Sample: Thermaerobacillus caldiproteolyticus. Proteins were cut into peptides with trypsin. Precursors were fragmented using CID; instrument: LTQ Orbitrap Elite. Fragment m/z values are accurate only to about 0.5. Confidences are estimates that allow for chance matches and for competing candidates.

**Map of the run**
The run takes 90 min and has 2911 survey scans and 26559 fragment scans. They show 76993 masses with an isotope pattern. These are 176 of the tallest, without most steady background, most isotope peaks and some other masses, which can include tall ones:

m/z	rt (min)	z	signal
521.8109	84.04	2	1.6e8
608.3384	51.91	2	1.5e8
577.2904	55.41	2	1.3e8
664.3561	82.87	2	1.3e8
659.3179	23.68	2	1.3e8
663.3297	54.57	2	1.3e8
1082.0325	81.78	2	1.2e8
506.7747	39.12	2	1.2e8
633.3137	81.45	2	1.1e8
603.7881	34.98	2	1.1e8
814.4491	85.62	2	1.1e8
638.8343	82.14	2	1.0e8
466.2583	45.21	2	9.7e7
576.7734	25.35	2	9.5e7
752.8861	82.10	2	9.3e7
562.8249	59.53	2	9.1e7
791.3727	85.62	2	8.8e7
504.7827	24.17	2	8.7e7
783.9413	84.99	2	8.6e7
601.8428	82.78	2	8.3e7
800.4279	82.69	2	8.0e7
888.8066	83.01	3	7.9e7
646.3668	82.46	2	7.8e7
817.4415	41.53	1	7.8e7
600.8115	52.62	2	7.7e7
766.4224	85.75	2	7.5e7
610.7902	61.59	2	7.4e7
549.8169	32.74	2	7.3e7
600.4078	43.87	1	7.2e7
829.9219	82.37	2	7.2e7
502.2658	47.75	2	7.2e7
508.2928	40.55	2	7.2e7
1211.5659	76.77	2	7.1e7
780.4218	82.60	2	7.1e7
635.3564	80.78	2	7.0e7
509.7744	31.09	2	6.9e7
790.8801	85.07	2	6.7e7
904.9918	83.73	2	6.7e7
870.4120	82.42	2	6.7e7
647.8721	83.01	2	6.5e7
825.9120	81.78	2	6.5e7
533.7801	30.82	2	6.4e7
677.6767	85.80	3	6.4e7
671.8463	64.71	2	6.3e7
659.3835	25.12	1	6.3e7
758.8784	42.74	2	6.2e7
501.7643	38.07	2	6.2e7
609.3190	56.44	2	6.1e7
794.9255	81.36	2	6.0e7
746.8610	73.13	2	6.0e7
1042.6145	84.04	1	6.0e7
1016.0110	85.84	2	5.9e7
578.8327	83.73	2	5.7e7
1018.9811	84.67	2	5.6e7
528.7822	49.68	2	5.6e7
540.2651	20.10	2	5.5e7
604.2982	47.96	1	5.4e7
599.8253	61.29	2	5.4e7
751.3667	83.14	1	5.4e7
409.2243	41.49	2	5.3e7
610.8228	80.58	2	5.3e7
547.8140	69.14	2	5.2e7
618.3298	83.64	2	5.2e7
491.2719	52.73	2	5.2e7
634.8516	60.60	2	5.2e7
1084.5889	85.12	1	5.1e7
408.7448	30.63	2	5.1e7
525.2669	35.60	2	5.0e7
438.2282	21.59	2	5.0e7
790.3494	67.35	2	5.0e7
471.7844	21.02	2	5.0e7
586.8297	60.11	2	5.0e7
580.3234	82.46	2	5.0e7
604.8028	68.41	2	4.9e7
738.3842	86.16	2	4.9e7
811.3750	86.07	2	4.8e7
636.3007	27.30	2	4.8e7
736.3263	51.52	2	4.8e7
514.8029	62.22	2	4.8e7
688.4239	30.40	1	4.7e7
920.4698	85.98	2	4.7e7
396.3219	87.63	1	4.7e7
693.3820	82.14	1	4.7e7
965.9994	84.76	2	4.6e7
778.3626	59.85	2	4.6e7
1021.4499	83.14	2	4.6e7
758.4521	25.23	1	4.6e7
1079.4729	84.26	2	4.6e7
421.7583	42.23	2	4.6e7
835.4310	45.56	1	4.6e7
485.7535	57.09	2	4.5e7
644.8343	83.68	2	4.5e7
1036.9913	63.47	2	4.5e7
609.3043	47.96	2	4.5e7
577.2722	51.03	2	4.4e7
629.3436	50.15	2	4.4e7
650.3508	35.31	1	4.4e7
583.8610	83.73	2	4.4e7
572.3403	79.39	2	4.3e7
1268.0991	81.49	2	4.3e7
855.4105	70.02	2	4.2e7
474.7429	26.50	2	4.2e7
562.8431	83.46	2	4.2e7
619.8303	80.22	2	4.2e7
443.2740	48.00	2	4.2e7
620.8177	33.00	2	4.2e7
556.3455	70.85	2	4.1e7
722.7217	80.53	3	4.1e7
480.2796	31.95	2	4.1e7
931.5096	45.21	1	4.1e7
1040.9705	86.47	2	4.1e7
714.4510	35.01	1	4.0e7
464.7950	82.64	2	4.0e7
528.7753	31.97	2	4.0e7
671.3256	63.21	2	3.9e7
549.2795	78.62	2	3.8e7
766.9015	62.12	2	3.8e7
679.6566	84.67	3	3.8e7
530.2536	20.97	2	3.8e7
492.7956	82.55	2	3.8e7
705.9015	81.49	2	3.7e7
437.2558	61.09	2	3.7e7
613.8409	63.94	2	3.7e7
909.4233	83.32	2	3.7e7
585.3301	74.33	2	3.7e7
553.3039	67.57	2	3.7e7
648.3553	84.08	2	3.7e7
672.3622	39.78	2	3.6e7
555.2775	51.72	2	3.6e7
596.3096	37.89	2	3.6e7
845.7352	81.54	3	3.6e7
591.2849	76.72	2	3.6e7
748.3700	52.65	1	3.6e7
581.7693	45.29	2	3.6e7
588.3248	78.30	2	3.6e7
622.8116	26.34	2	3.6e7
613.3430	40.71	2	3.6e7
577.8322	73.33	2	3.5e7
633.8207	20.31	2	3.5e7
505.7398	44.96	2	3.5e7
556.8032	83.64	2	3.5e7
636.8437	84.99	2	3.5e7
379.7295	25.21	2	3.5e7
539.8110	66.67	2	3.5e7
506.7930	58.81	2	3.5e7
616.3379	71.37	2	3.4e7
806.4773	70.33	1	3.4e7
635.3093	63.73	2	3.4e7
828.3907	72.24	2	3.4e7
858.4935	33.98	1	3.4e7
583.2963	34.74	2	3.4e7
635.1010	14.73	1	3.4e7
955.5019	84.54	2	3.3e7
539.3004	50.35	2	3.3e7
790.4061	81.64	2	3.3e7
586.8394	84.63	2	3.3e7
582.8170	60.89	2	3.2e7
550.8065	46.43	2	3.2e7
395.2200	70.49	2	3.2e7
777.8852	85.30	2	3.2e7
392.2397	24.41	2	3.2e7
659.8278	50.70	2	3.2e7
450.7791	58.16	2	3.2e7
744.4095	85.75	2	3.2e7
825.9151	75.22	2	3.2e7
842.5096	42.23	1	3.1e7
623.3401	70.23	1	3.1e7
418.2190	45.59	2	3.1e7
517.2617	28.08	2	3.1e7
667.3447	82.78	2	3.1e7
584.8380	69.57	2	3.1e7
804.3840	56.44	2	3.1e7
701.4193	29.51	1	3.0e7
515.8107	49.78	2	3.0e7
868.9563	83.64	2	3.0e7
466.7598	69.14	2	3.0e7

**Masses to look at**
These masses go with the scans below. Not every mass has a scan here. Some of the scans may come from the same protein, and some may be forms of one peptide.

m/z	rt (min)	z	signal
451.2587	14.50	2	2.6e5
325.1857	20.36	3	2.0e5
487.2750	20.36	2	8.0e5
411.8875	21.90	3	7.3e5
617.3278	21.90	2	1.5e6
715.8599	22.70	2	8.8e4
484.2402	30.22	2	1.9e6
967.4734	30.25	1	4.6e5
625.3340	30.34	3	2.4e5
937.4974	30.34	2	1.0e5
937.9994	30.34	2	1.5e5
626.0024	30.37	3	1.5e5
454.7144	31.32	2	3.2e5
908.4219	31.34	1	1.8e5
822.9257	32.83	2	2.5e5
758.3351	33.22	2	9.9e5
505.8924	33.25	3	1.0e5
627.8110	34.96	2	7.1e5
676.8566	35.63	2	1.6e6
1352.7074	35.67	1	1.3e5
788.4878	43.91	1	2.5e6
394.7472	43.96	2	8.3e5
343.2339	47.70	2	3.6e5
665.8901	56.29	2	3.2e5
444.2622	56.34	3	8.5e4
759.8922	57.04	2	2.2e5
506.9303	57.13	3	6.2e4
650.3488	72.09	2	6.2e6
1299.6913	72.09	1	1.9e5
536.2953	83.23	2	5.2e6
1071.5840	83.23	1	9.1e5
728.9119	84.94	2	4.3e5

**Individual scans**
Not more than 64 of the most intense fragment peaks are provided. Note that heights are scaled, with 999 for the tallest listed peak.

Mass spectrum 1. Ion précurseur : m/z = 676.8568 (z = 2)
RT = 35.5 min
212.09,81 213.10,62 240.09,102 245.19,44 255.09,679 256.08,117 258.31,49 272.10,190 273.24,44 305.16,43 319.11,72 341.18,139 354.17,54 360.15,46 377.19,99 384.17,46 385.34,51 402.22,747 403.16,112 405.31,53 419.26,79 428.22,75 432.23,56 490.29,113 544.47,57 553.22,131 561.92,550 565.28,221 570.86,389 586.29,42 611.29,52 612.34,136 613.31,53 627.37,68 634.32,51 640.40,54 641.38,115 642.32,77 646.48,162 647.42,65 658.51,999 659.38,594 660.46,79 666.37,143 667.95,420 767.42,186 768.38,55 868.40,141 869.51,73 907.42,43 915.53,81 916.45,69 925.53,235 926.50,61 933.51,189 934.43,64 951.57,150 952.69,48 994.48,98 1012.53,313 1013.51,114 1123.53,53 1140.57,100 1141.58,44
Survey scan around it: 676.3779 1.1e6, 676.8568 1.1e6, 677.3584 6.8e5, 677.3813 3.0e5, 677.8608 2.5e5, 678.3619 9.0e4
Peak identities:
y4 402.22
y11-H2O++ 561.92
prec-H2O++ 667.95
y11++ 570.86
y10 1012.53
y9 925.53
y5 565.28
b9-H2O 933.51
y7 767.42
b9 951.57
y6 666.37
y8 868.40
b3 341.18
y10 13C 1013.51
y4 13C 403.16
y11 1140.57
y10-H2O 994.48
b4 428.22
y8 13C 869.51
y12++ 627.37
y9 13C 926.50
y7 13C 768.38
y11-NH3 1123.53
b9 13C 952.69
y11 13C 1141.58
y3 305.16
y9-H2O 907.42
b6 586.29
Candidate: VLQSGTTTYPSAK
Match probability: 99%

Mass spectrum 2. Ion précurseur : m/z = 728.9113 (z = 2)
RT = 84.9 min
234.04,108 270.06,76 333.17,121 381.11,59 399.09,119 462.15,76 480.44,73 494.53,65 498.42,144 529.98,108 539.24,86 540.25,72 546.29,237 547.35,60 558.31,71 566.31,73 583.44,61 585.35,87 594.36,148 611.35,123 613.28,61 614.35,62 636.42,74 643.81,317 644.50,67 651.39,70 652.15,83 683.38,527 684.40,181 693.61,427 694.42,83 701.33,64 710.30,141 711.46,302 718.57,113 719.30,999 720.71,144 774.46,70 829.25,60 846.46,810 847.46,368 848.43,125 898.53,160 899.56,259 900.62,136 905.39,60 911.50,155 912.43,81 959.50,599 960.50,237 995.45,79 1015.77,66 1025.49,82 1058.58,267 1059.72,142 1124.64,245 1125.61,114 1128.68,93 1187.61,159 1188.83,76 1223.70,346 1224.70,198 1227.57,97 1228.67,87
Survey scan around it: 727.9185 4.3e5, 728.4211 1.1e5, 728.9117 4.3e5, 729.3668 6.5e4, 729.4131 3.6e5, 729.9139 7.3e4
Peak identities:
y7 846.46
y8 959.50
y6 683.38
y7 13C 847.46
b11 1223.70
y11++ 643.81
y9 1058.58
b10 1124.64
y5 546.29
y8 13C 960.50
b11 13C 1224.70
y6 13C 684.40
y10 1187.61
b8 911.50
y10++ or b6-NH3 594.36
b5 498.42
y9 13C 1059.72
b6 611.35
y3 333.17
b4 399.09
b10 13C 1125.61
y2 234.04
y9++ 529.98
y10-H2O++ 585.35
b9 1025.49
b8 13C 912.43
b3 270.06
b7 774.46
a6 583.44
y5 13C 547.35
b4-H2O 381.11
Candidate: GLVEVLYHNVVSK
Match probability: 99%

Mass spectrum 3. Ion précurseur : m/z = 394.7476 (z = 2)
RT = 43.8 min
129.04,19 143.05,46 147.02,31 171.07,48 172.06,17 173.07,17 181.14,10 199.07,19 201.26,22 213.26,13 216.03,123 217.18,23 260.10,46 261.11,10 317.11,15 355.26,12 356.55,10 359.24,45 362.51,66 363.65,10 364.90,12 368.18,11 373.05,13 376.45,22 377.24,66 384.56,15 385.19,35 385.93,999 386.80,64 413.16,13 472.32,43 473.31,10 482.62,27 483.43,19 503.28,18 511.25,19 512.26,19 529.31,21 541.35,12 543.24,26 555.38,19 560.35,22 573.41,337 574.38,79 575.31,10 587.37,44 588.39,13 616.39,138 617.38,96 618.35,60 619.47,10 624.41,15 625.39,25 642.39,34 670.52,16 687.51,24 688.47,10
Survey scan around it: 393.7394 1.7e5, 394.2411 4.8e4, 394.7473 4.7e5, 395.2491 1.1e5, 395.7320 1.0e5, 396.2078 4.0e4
Peak identities:
prec-H2O++ 385.93
y5 573.41
b2 216.03
y5 13C 574.38
y2 260.10
y3 359.24
y4 472.32
b6 642.39
y1 147.02
b6-NH3 625.39
y6 687.51
b5 529.31
y6 13C 688.47
y4 13C 473.31
Candidate: TNTLVLK
Match probability: 99%

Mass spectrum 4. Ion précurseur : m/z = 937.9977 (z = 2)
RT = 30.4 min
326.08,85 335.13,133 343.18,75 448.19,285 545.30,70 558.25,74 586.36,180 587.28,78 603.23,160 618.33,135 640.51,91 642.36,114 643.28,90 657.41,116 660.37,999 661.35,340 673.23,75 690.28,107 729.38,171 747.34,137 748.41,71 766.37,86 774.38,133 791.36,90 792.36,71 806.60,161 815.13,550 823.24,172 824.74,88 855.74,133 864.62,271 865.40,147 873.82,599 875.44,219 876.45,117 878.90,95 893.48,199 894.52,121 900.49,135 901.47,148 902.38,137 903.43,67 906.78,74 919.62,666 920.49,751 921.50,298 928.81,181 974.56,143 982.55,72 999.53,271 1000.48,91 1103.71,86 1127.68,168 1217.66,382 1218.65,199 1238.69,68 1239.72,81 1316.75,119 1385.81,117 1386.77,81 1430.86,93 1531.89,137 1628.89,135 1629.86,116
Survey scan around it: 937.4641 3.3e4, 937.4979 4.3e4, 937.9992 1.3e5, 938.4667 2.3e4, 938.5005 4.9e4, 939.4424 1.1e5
Peak identities:
y15++ 873.82
b14++ 815.13
y10 1217.66
b9 999.53
b15++ or y15-H2O++ 864.62
y7 875.44
y10 13C 1218.65
prec-H2O++ 928.81
y6-H2O 729.38
b10 1127.68
y8 974.56
y6 747.34
y13 1531.89
y5 618.33
b8 900.49
b14 1628.89
y11 1316.75
y7 13C 876.45
b12 1385.81
b6 657.41
b14 13C 1629.86
y12 1430.86
b6-NH3 640.51
b9 13C 1000.48
y13++ 766.37
y9 1103.71
b11-NH3 1239.72
b12 13C 1386.77
b5 558.25
b9-NH3 982.55
y6 13C 748.41
b11-H2O 1238.69
Candidate: KTITNVNEVKEEQDVK at M+1
Match probability: 99%

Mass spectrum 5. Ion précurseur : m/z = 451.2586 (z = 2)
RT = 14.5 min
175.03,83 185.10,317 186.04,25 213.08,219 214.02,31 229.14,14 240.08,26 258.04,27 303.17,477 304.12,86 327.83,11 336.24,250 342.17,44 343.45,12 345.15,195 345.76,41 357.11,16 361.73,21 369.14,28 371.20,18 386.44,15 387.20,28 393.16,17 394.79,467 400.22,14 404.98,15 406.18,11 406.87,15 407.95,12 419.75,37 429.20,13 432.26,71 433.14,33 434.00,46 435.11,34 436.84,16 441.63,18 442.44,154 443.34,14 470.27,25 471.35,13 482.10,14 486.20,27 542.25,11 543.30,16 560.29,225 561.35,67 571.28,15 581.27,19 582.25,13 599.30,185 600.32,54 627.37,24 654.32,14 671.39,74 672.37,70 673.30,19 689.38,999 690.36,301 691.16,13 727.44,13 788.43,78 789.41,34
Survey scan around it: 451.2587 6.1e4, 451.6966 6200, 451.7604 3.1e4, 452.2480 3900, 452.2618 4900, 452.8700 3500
Peak identities:
y5 689.38
y2 303.17
y6++ 394.79
a2 185.10
y5 13C 690.36
y5-H2O++ 336.24
y4 560.29
b2 213.08
y5++ 345.15
b5 599.30
prec-H2O++ 442.44
y1 175.03
y6 788.43
y5-H2O 671.39
y3 432.26
y4 13C 561.35
b5 13C 600.32
b3 342.17
y6 13C 789.41
b4 470.27
Candidate: IVEQEKR
Match probability: 99%

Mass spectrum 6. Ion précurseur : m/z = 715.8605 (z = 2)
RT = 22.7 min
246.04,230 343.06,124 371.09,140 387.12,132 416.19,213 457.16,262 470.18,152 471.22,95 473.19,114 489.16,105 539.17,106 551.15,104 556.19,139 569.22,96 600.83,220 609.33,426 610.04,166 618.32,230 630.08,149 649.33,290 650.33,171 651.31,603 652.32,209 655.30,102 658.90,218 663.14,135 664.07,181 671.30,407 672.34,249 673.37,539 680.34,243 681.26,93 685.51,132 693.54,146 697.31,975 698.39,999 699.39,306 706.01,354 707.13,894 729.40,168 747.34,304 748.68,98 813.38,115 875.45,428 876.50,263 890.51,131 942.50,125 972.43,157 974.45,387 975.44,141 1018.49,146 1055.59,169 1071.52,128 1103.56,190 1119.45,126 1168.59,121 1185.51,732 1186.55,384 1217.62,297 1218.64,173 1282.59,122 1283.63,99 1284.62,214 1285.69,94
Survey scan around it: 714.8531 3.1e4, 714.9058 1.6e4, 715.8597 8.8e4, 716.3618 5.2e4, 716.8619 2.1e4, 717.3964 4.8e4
Peak identities:
prec-H2O++ 707.13
b10 1185.51
y7 875.45
y10++ 609.33
y8 974.45
b10 13C 1186.55
y6 747.34
y10 1217.62
y7 13C 876.50
b4 457.16
y5 618.32
y2 246.04
y11++ 658.90
b11 1284.62
y9 1103.56
y10 13C 1218.64
y8 13C 975.44
b5 556.19
b8 942.50
b10-NH3 1168.59
b7 813.38
b5-NH3 539.17
y4 489.16
b11 13C 1285.69
Candidate: NVNEVKEEQDVK
Match probability: 99%

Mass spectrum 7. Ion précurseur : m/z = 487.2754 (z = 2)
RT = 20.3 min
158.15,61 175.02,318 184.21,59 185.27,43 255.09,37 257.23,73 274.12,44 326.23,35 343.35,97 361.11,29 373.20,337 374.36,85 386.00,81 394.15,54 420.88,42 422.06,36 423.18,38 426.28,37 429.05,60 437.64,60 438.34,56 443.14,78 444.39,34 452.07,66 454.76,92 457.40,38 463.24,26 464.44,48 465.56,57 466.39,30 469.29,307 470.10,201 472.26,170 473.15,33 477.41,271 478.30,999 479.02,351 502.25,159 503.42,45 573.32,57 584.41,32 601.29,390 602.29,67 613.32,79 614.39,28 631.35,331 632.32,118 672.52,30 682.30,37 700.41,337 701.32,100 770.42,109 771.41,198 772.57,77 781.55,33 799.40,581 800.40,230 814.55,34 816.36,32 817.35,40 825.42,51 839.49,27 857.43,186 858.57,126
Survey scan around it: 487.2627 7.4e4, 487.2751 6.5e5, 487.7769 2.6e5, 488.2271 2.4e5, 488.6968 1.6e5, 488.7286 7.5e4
Peak identities:
prec-H2O++ 478.30
b7 799.40
b5 601.29
y3 373.20
b6 700.41
y5 631.35
y1 175.02
b7 13C 800.40
a7 771.41
y7-NH3 857.43
b4 472.26
y4 502.25
y7-NH3 13C 858.57
y5 13C 632.32
y6-NH3 770.42
b6 13C 701.32
b3 343.35
y3 13C 374.36
y5-H2O 613.32
y2-NH3 257.23
b5 13C 602.29
y1-NH3 158.15
a5 573.32
y4 13C 503.42
y2 274.12
b6-H2O 682.30
b3-NH3 326.23
b4 13C 473.15
Candidate: VSREEVVR
Match probability: 99%

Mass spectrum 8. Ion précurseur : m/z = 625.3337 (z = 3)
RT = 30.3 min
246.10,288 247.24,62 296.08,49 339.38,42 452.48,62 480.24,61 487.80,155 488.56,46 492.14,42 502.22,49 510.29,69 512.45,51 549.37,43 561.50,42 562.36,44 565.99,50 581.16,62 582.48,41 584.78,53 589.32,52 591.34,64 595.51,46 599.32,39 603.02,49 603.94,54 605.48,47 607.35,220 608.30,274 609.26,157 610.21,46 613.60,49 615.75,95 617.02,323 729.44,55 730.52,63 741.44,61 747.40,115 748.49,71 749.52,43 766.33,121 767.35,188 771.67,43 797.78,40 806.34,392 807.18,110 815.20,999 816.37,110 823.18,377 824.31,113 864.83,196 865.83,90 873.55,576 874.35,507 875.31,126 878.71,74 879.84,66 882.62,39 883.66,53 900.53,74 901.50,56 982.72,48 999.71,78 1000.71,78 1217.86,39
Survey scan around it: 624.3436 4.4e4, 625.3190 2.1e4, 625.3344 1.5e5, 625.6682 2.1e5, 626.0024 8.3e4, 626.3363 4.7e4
Relative to scan 6, the neutral mass is about 443.27 Da heavier. Shared peaks include that scan's y2 and y6. Shifted by that mass: scan 6's b4 to 900.53 (b8 here), b5 to 999.71 (b9 here).
Peak identities:
b14++ 815.20
y15++ 873.55
b14-H2O++ or b14-NH3++ 806.34
y14++ 823.18
y2 246.10
b15++ or y15-H2O++ 864.83
y8++ 487.80
y13++ 766.33
y6 747.40
b9 999.71
b8 900.53
y6 13C 748.49
y6-H2O 729.44
b7 771.67
Candidate: KTITNVNEVKEEQDVK
Match probability: 99%

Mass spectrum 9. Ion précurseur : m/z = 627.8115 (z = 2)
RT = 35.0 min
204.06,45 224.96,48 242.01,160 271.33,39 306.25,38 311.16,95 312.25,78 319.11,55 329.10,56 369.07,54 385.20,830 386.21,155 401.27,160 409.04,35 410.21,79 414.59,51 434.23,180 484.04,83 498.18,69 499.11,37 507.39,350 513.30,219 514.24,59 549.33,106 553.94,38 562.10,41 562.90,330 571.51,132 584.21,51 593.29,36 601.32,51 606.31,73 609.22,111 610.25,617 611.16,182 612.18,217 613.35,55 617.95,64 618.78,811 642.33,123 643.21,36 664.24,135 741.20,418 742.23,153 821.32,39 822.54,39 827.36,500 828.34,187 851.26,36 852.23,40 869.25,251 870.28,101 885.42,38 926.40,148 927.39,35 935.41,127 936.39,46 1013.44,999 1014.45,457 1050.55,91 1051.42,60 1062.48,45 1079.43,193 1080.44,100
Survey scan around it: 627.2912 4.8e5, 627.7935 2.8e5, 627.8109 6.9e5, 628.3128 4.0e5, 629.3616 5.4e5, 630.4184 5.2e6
Peak identities:
y8 1013.44
prec-H2O++ 618.78
y6 827.36
y8 13C 1014.45
y8++ 507.39
y6 13C 828.34
y3 434.23
b2 242.01
y7 926.40
y5 664.24
y9++ 571.51
y4 549.33
b3-H2O 311.16
b4-H2O 410.21
b3 329.10
b9-H2O 1062.48
b7 821.32
y2 306.25
y7 13C 927.39
Candidate: IQSVYDDKMR
Match probability: 99%

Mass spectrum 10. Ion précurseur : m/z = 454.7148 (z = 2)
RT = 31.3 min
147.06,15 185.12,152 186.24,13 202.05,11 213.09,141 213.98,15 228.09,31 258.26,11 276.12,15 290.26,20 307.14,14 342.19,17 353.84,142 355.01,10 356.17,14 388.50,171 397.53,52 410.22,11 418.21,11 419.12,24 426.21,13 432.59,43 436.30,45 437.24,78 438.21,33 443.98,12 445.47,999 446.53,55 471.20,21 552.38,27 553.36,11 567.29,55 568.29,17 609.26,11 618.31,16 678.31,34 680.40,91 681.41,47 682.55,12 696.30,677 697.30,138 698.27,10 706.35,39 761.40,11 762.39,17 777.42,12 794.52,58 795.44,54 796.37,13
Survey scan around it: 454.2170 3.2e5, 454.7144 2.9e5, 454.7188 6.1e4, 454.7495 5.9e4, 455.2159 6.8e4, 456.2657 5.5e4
Peak identities:
prec-H2O++ 445.47
y5 696.30
a2 185.12
b2 213.09
y5 13C 697.30
y4 567.29
y5-H2O 678.31
b4 471.20
y4 13C 568.29
Candidate: LVEEMC(+57.02)K
Match probability: 99%

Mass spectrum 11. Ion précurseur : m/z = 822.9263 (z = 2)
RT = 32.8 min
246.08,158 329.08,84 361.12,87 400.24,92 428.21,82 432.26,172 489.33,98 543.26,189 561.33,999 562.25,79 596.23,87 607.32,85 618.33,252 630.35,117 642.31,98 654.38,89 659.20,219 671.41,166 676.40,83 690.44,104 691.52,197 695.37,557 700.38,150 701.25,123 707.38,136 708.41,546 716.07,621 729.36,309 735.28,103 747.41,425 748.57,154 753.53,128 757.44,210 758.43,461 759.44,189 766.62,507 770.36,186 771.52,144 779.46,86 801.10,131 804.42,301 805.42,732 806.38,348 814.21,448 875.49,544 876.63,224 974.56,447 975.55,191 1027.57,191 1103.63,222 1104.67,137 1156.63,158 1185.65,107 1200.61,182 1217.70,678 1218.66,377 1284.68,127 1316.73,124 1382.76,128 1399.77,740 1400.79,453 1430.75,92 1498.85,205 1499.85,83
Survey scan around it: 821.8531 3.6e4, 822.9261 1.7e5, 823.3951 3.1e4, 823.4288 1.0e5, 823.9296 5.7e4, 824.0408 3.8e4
Against scan 6, this peptide measures about 214.13 Da heavier. The peaks in common include scan 6's y4, y5, y6, y7, y8, y9 and y10. Moved by the same mass: scan 6's b4 to 671.41 (b6 here), b5 to 770.36 (b7 here), b7 to 1027.57 (b9 here), b8 to 1156.63 (b10 here), b10 to 1399.77 (b12 here).
Peak identities:
b12 1399.77
y10 1217.70
y12++ 716.07
y7 875.49
y13++ 766.62
b12 13C 1400.79
prec-H2O++ 814.21
y8 974.56
y6 747.41
y10 13C 1218.66
y6-H2O 729.36
y5 618.33
y7 13C 876.63
y9 1103.63
y13-H2O++ 757.44
b13 1498.85
b9 1027.57
y8 13C 975.55
b7 770.36
y10-NH3 1200.61
b6 671.41
b10 1156.63
y6 13C 748.57
b12++ 700.38
y9 13C 1104.67
b7-NH3 753.53
b12-NH3 1382.76
b11 1284.68
y11 1316.73
y4 489.33
y12 1430.75
a4 400.24
b6-NH3 654.38
b13 13C 1499.85
b4 428.21
Candidate: ITNVNEVKEEQDVK
Match probability: 99%

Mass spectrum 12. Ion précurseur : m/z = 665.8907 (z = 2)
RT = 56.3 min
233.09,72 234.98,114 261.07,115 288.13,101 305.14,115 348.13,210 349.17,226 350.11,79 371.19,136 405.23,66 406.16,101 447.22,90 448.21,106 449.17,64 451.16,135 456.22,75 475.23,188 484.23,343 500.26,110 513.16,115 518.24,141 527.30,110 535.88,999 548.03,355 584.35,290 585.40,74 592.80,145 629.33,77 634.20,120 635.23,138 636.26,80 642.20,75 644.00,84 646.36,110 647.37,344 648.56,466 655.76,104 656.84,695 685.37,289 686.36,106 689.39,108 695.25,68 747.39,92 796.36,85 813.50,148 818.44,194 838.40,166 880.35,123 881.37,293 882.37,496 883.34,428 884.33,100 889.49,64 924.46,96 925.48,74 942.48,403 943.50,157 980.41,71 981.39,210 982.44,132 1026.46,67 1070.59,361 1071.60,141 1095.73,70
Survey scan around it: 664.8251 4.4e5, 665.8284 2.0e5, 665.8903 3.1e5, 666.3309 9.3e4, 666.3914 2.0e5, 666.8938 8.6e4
Peak identities:
y9++ or b9++ 535.88
prec-H2O++ 656.84
y8 942.48
y9 1070.59
y5 584.35
y6 685.37
y8 13C 943.50
y7 813.50
b10++ or y10++ 592.80
b4 518.24
y9 13C 1071.60
b3-H2O 371.19
y2 or b2 261.07
b4-H2O 500.26
b5 646.36
y6 13C 686.36
y8-H2O 924.46
b6 747.39
b5-NH3 629.33
y5 13C 585.40
a2 233.09
Candidate: FLKEQTPLLNK
Match probability: 99%

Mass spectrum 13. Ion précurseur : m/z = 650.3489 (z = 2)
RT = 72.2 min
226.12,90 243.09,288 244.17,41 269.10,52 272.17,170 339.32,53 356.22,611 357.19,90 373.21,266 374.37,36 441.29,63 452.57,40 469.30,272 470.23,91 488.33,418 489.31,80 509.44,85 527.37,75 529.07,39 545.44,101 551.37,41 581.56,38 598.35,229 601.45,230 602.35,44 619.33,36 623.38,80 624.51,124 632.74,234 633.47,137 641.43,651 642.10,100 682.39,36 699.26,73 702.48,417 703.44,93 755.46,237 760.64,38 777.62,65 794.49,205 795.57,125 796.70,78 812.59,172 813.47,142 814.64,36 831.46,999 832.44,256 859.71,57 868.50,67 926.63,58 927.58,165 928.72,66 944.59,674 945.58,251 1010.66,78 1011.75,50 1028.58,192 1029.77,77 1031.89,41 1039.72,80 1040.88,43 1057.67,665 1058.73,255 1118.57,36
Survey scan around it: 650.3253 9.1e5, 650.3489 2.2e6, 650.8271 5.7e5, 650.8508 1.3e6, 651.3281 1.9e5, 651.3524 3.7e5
Peak identities:
y7 831.46
y8 944.59
y9 1057.67
prec-H2O++ 641.43
b3 356.22
y4 488.33
y6 702.48
b2 243.09
b4 469.30
y3 373.21
y7 13C 832.44
y9 13C 1058.73
y8 13C 945.58
y5 601.45
b5 598.35
b7-H2O 794.49
b9 1028.58
b7 812.59
y2 272.17
b8 927.58
b7-H2O 13C 795.57
y6 13C 703.44
b4 13C 470.23
b3 13C 357.19
b2-NH3 226.12
y9-H2O 1039.72
y4 13C 489.31
b9-H2O 1010.66
b9 13C 1029.77
b8 13C 928.72
a4 441.29
y8-H2O 926.63
b3-NH3 339.32
b9-H2O 13C 1011.75
y5 13C 602.35
y9-H2O 13C 1040.88
y3 13C 374.37
b6-NH3 682.39
Candidate: NQLLETIDTPR
Match probability: 99%

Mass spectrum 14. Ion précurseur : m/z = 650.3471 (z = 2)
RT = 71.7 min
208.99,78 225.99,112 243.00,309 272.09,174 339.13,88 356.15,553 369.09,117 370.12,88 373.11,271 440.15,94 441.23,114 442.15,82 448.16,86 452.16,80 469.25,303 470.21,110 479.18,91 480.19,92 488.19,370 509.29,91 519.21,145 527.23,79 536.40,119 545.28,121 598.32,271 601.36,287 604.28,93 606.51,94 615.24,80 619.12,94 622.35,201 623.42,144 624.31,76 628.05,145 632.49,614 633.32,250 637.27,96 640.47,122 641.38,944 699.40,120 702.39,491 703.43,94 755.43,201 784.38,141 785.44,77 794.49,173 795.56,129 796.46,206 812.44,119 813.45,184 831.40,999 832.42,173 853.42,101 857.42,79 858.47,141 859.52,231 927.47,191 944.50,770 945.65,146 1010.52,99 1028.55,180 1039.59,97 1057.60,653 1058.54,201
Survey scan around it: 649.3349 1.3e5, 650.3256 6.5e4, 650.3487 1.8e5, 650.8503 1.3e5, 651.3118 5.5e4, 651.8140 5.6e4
Same precursor as scan 13. Shared peaks include that scan's y2, y3, y4, y5, y6, y7, y8 and y9.
Peak identities:
y7 831.40
prec-H2O++ 641.38
y8 944.50
y9 1057.60
b3 356.15
y6 702.39
y4 488.19
b2 243.00
b4 469.25
y5 601.36
b5 598.32
y3 373.11
y9 13C 1058.54
b8 927.47
y7-H2O 813.45
b9 1028.55
y2 272.09
b7-H2O 794.49
y7 13C 832.42
y8 13C 945.65
b6 699.40
b7 812.44
a4 441.23
b2-NH3 225.99
b9-H2O 1010.52
y9-H2O 1039.59
y6 13C 703.43
b3-NH3 339.13
b4-NH3 452.16
Candidate: NQLLETIDTPR
Match probability: 99%

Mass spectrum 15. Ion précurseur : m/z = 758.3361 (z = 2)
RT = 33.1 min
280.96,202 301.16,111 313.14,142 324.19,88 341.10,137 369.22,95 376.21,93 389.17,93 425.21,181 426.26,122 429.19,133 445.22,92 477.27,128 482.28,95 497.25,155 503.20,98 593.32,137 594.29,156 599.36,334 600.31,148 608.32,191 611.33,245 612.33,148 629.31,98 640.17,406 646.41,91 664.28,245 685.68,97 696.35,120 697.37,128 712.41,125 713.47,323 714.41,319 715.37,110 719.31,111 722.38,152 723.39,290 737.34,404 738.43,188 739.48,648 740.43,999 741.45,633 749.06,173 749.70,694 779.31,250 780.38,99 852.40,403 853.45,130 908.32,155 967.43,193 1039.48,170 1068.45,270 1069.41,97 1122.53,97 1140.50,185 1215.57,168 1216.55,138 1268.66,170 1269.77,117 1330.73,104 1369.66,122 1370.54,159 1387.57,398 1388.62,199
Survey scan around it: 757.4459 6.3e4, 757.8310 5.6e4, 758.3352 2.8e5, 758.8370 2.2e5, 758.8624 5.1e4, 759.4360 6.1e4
Peak identities:
prec-H2O++ 749.70
y6 737.34
y7 852.40
y12 1387.57
y10-H2O++ 599.36
y9 1068.45
b7 779.31
b6 664.28
y12 13C 1388.62
y8 967.43
y5 608.32
y6 13C 738.43
b10 1140.50
b9 1039.48
b11 1268.66
y10 1215.57
y12-NH3 1370.54
b8 908.32
y10 13C 1216.55
y7 13C 853.45
y4 477.27
b12 1369.66
b11 13C 1269.77
b3 301.16
y6-H2O 719.31
b7 13C 780.38
b10-H2O 1122.53
y9 13C 1069.41
y6++ 369.22
y3 376.21
Candidate: KGDFTDDEMTQTK
Match probability: 99%

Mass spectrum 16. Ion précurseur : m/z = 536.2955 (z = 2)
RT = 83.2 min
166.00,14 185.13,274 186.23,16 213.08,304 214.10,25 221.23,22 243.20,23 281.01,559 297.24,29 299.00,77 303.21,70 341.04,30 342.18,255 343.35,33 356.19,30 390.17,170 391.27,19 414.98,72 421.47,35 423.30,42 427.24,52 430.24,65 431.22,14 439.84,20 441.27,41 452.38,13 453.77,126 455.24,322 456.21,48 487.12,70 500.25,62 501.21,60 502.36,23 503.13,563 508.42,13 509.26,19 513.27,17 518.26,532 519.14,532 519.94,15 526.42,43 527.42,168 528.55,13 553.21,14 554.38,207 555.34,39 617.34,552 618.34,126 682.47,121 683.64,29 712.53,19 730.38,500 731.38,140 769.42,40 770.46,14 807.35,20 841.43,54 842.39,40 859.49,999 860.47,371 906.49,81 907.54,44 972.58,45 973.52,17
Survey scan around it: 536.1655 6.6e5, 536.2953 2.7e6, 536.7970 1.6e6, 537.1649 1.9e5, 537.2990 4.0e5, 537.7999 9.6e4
Peak identities:
y7 859.49
y5 617.34
y4 518.26
y6 730.38
y7 13C 860.47
b4 455.24
b2 213.08
a2 185.13
b3 342.18
b5 554.38
y3 390.17
prec-H2O++ 527.42
y6 13C 731.38
y5 13C 618.34
b8++ 453.77
b6 682.47
b8 906.49
y2 303.21
y7++ 430.24
y4-H2O 500.25
y7-H2O 841.43
b4 13C 456.21
y8 972.58
b8 13C 907.54
a5 526.42
b7 769.42
b5 13C 555.34
b6 13C 683.64
y3 13C 391.27
y8 13C 973.52
b7 13C 770.46
Candidate: VLELVQSHF
Match probability: 99%

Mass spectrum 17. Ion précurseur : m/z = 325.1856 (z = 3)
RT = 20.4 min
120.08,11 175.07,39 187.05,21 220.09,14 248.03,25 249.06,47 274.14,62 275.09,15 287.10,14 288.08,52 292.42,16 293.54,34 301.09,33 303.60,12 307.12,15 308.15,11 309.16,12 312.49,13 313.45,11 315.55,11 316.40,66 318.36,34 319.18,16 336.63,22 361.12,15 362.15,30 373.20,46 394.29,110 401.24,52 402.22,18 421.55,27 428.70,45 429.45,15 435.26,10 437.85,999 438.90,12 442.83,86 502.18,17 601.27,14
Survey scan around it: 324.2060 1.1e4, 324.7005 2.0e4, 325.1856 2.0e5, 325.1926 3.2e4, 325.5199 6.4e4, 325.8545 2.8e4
The same neutral mass as scan 7, in a different charge state and at about the same time. Recurring here: scan 7's y1, y2 and y3.
Peak identities:
y7++ 437.85
y6++ 394.29
y5++ 316.40
y2 274.14
y3 373.20
y7-H2O++ 428.70
y1 175.07
b5++ 301.09
b2 187.05
Candidate: VSREEVVR
Match probability: 99%

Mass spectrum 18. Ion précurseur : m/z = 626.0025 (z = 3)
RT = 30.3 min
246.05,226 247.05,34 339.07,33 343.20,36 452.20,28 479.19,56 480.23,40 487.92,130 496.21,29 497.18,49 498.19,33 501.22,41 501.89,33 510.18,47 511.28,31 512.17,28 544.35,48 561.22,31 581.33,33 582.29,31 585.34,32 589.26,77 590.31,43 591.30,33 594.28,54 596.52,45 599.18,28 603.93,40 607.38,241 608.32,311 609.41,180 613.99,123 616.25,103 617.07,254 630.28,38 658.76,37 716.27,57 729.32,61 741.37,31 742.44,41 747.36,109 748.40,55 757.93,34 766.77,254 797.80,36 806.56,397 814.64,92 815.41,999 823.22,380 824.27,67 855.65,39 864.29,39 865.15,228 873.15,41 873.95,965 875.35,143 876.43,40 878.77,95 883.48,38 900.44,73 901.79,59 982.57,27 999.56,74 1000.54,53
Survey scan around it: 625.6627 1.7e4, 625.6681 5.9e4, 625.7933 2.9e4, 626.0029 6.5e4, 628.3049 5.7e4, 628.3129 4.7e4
Peak identities:
y14++ 823.22
y13++ 766.77
y2 246.05
y7 875.35
y8++ 487.92
y6 747.36
b14++ or y14-NH3++ 814.64
b9 999.56
b8 900.44
y6-H2O 729.32
b9 13C 1000.54
y7 13C 876.43
Candidate: KTITNVNEVKEEQDVK at M+2
Match probability: 85%
Not ruled out: KTITN(+0.98)VNEVKEEQDVK at M+1 (10%)
Either deamidation, or the instrument picked a heavier isotope.

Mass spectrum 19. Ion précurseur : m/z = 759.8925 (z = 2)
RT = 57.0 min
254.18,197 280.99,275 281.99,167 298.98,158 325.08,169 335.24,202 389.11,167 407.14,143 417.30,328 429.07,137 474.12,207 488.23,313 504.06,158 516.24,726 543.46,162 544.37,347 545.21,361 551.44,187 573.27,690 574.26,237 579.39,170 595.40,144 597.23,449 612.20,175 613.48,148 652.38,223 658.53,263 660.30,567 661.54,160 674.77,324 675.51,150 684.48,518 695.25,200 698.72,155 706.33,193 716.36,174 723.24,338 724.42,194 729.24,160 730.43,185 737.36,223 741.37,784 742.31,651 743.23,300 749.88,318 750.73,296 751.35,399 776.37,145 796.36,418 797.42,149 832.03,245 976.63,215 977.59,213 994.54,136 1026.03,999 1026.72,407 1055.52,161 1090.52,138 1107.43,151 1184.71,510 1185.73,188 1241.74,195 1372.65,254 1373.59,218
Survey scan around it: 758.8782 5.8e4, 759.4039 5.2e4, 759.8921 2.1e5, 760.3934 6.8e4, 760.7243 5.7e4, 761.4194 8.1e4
Peak identities:
b10 1184.71
b7 796.36
y6 723.24
y11++ 674.77
b3-H2O 280.99
b12 1372.65
b12 13C 1373.59
y3 335.24
b11 1241.74
y6 13C 724.42
y6-NH3 706.33
b10 13C 1185.73
b9 1055.52
b3 298.98
y9 1107.43
b7 13C 797.42
y5 595.40
y9-NH3 1090.52
y8 994.54
Candidate: AVQIIRDQMEGMK
Match probability: 99%

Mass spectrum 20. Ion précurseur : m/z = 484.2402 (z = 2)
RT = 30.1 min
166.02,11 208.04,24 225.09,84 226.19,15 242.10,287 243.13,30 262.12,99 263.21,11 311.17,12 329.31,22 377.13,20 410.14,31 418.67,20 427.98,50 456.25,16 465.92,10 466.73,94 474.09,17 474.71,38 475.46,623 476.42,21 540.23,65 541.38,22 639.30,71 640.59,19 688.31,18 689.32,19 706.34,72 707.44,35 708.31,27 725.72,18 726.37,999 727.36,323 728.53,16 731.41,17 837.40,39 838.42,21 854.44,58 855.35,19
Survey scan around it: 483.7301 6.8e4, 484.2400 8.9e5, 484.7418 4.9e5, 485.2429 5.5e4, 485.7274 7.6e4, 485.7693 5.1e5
Against scan 9, the neutral mass is about 287.14 Da lighter. The peaks in common include scan 9's b2 and b3. Shifted by that mass: scan 9's y4 to 262.12 (y2 here), y5 to 377.13 (y3 here), y6 to 540.23 (y4 here), y7 to 639.30 (y5 here), y8 to 726.37 (y6 here).
Peak identities:
y6 726.37
prec-H2O++ 475.46
y6 13C 727.36
b2 242.10
y2 262.12
b2-NH3 225.09
b6 706.34
y5 639.30
y4 540.23
y7 854.44
y7-NH3 837.40
b6 13C 707.44
b4-H2O 410.14
y4 13C 541.38
b3 329.31
y7-NH3 13C 838.42
y7-H2O++ 418.67
y3 377.13
y7 13C 855.35
b6-H2O 688.31
Candidate: IQSVYDDK
Match probability: 99%

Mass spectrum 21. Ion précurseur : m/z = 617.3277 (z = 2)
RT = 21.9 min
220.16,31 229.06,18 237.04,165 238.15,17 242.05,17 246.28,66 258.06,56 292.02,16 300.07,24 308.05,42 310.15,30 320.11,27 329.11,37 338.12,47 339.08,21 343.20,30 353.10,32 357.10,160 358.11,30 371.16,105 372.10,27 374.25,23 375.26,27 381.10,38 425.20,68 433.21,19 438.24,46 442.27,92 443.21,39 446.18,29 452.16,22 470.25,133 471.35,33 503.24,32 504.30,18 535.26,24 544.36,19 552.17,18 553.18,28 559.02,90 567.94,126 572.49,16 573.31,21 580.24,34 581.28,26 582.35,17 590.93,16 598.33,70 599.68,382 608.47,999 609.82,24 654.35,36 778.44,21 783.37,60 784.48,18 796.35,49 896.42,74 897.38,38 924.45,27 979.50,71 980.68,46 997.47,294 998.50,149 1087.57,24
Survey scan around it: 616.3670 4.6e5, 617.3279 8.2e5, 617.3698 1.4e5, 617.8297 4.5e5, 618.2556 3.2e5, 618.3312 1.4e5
Peak identities:
prec-H2O++ 608.47
y8 997.47
b2 237.04
y8 13C 998.50
y9++ 567.94
y9-H2O++ 559.02
y8-H2O 979.50
y6 783.37
b7 796.35
b3 338.12
y3 438.24
y8-H2O 13C 980.68
y5 654.35
b5 580.24
y4 553.18
b3-H2O 320.11
b8 924.45
y4-H2O 535.26
b9 1087.57
b4-H2O 433.21
y6 13C 784.48
Candidate: VHTIETDKYK
Match probability: 99%

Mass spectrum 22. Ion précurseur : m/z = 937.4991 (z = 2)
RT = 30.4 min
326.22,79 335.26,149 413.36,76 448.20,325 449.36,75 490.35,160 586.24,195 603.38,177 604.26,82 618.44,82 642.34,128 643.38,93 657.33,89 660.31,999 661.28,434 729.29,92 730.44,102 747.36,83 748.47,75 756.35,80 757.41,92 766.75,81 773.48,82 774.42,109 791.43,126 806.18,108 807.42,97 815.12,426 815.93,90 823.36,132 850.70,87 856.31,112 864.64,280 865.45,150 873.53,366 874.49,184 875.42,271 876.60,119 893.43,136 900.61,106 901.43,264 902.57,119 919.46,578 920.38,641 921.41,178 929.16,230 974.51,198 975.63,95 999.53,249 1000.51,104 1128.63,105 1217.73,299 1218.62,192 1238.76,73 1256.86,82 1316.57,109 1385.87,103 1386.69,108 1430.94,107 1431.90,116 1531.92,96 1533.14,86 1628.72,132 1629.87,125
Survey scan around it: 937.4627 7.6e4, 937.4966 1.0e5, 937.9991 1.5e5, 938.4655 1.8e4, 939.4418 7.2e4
Same neutral mass as scan 8, in a different charge state and at about the same time. The peaks in common include that scan's b8, b9, b14++, y6 and y15++.
Peak identities:
b14++ 815.12
y15++ 873.53
y10 1217.73
b15++ or y15-H2O++ 864.64
y7 875.42
b9 999.53
y8 974.51
y10 13C 1218.62
b14 1628.72
b14 13C 1629.87
y7 13C 876.60
y11 1316.57
b8 900.61
b9 13C 1000.51
y8 13C 975.63
b13++ or y13-H2O++ 757.41
y6-H2O 729.29
b6 657.33
y6 747.36
y5 618.44
b3-NH3 326.22
b11-H2O 1238.76
Candidate: KTITNVNEVKEEQDVK
Match probability: 99%

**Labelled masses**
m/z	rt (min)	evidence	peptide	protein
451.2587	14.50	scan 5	IVEQEKR	Putative Zn-dependent peptidase (A0A7V9Z9H2)
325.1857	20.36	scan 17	VSREEVVR	Putative Zn-dependent peptidase (A0A7V9Z9H2)
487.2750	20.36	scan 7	VSREEVVR	Putative Zn-dependent peptidase (A0A7V9Z9H2)
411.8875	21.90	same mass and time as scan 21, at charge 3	VHTIETDKYK	Putative Zn-dependent peptidase (A0A7V9Z9H2)
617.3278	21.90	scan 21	VHTIETDKYK	Putative Zn-dependent peptidase (A0A7V9Z9H2)
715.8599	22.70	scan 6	NVNEVKEEQDVK	Putative Zn-dependent peptidase (A0A7V9Z9H2)
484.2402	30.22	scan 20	IQSVYDDK	Putative Zn-dependent peptidase (A0A7V9Z9H2)
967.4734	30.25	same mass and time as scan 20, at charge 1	IQSVYDDK	Putative Zn-dependent peptidase (A0A7V9Z9H2)
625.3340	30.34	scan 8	KTITNVNEVKEEQDVK	Putative Zn-dependent peptidase (A0A7V9Z9H2)
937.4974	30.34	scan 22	KTITNVNEVKEEQDVK	Putative Zn-dependent peptidase (A0A7V9Z9H2)
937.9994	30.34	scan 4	KTITNVNEVKEEQDVK at M+1	Putative Zn-dependent peptidase (A0A7V9Z9H2)
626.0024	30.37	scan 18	KTITNVNEVKEEQDVK at M+2	Putative Zn-dependent peptidase (A0A7V9Z9H2)
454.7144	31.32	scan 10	LVEEMC(+57.02)K	Putative Zn-dependent peptidase (A0A7V9Z9H2)
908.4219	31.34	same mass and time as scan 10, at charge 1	LVEEMC(+57.02)K	Putative Zn-dependent peptidase (A0A7V9Z9H2)
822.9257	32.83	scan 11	ITNVNEVKEEQDVK	Putative Zn-dependent peptidase (A0A7V9Z9H2)
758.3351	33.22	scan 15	KGDFTDDEMTQTK	Putative Zn-dependent peptidase (A0A7V9Z9H2)
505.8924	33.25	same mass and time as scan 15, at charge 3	KGDFTDDEMTQTK	Putative Zn-dependent peptidase (A0A7V9Z9H2)
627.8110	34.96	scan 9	IQSVYDDKMR	Putative Zn-dependent peptidase (A0A7V9Z9H2)
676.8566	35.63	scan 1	VLQSGTTTYPSAK	Putative Zn-dependent peptidase (A0A7V9Z9H2)
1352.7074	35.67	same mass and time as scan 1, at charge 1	VLQSGTTTYPSAK	Putative Zn-dependent peptidase (A0A7V9Z9H2)
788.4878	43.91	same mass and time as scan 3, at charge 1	TNTLVLK	Putative Zn-dependent peptidase (A0A7V9Z9H2)
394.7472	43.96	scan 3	TNTLVLK	Putative Zn-dependent peptidase (A0A7V9Z9H2)
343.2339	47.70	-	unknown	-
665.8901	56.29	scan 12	FLKEQTPLLNK	Putative Zn-dependent peptidase (A0A7V9Z9H2)
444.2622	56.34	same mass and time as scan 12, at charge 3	FLKEQTPLLNK	Putative Zn-dependent peptidase (A0A7V9Z9H2)
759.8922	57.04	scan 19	AVQIIRDQMEGMK	Putative Zn-dependent peptidase (A0A7V9Z9H2)
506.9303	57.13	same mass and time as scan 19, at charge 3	AVQIIRDQMEGMK	Putative Zn-dependent peptidase (A0A7V9Z9H2)
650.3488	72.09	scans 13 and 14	NQLLETIDTPR	Putative Zn-dependent peptidase (A0A7V9Z9H2)
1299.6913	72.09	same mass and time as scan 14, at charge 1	NQLLETIDTPR	Putative Zn-dependent peptidase (A0A7V9Z9H2)
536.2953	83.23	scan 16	VLELVQSHF	Putative Zn-dependent peptidase (A0A7V9Z9H2)
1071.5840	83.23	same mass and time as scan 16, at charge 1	VLELVQSHF	Putative Zn-dependent peptidase (A0A7V9Z9H2)
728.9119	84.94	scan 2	GLVEVLYHNVVSK	Putative Zn-dependent peptidase (A0A7V9Z9H2)

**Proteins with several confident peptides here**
- Scans 1, 2, 3, 4, 5, 6, 7, 8, 9, 10, 11, 12, 13, 14, 15, 16, 17, 18, 19, 20, 21 and 22: 17 peptides of Putative Zn-dependent peptidase (HNR31_003375, A0A7V9Z9H2, Thermaerobacillus caldiproteolyticus). These scans cover residues 14-30, 49-61, 99-109, 132-138, 144-153, 159-165, 214-222, 240-255, 331-356, 361-384 and 399-406 of its 426 residues.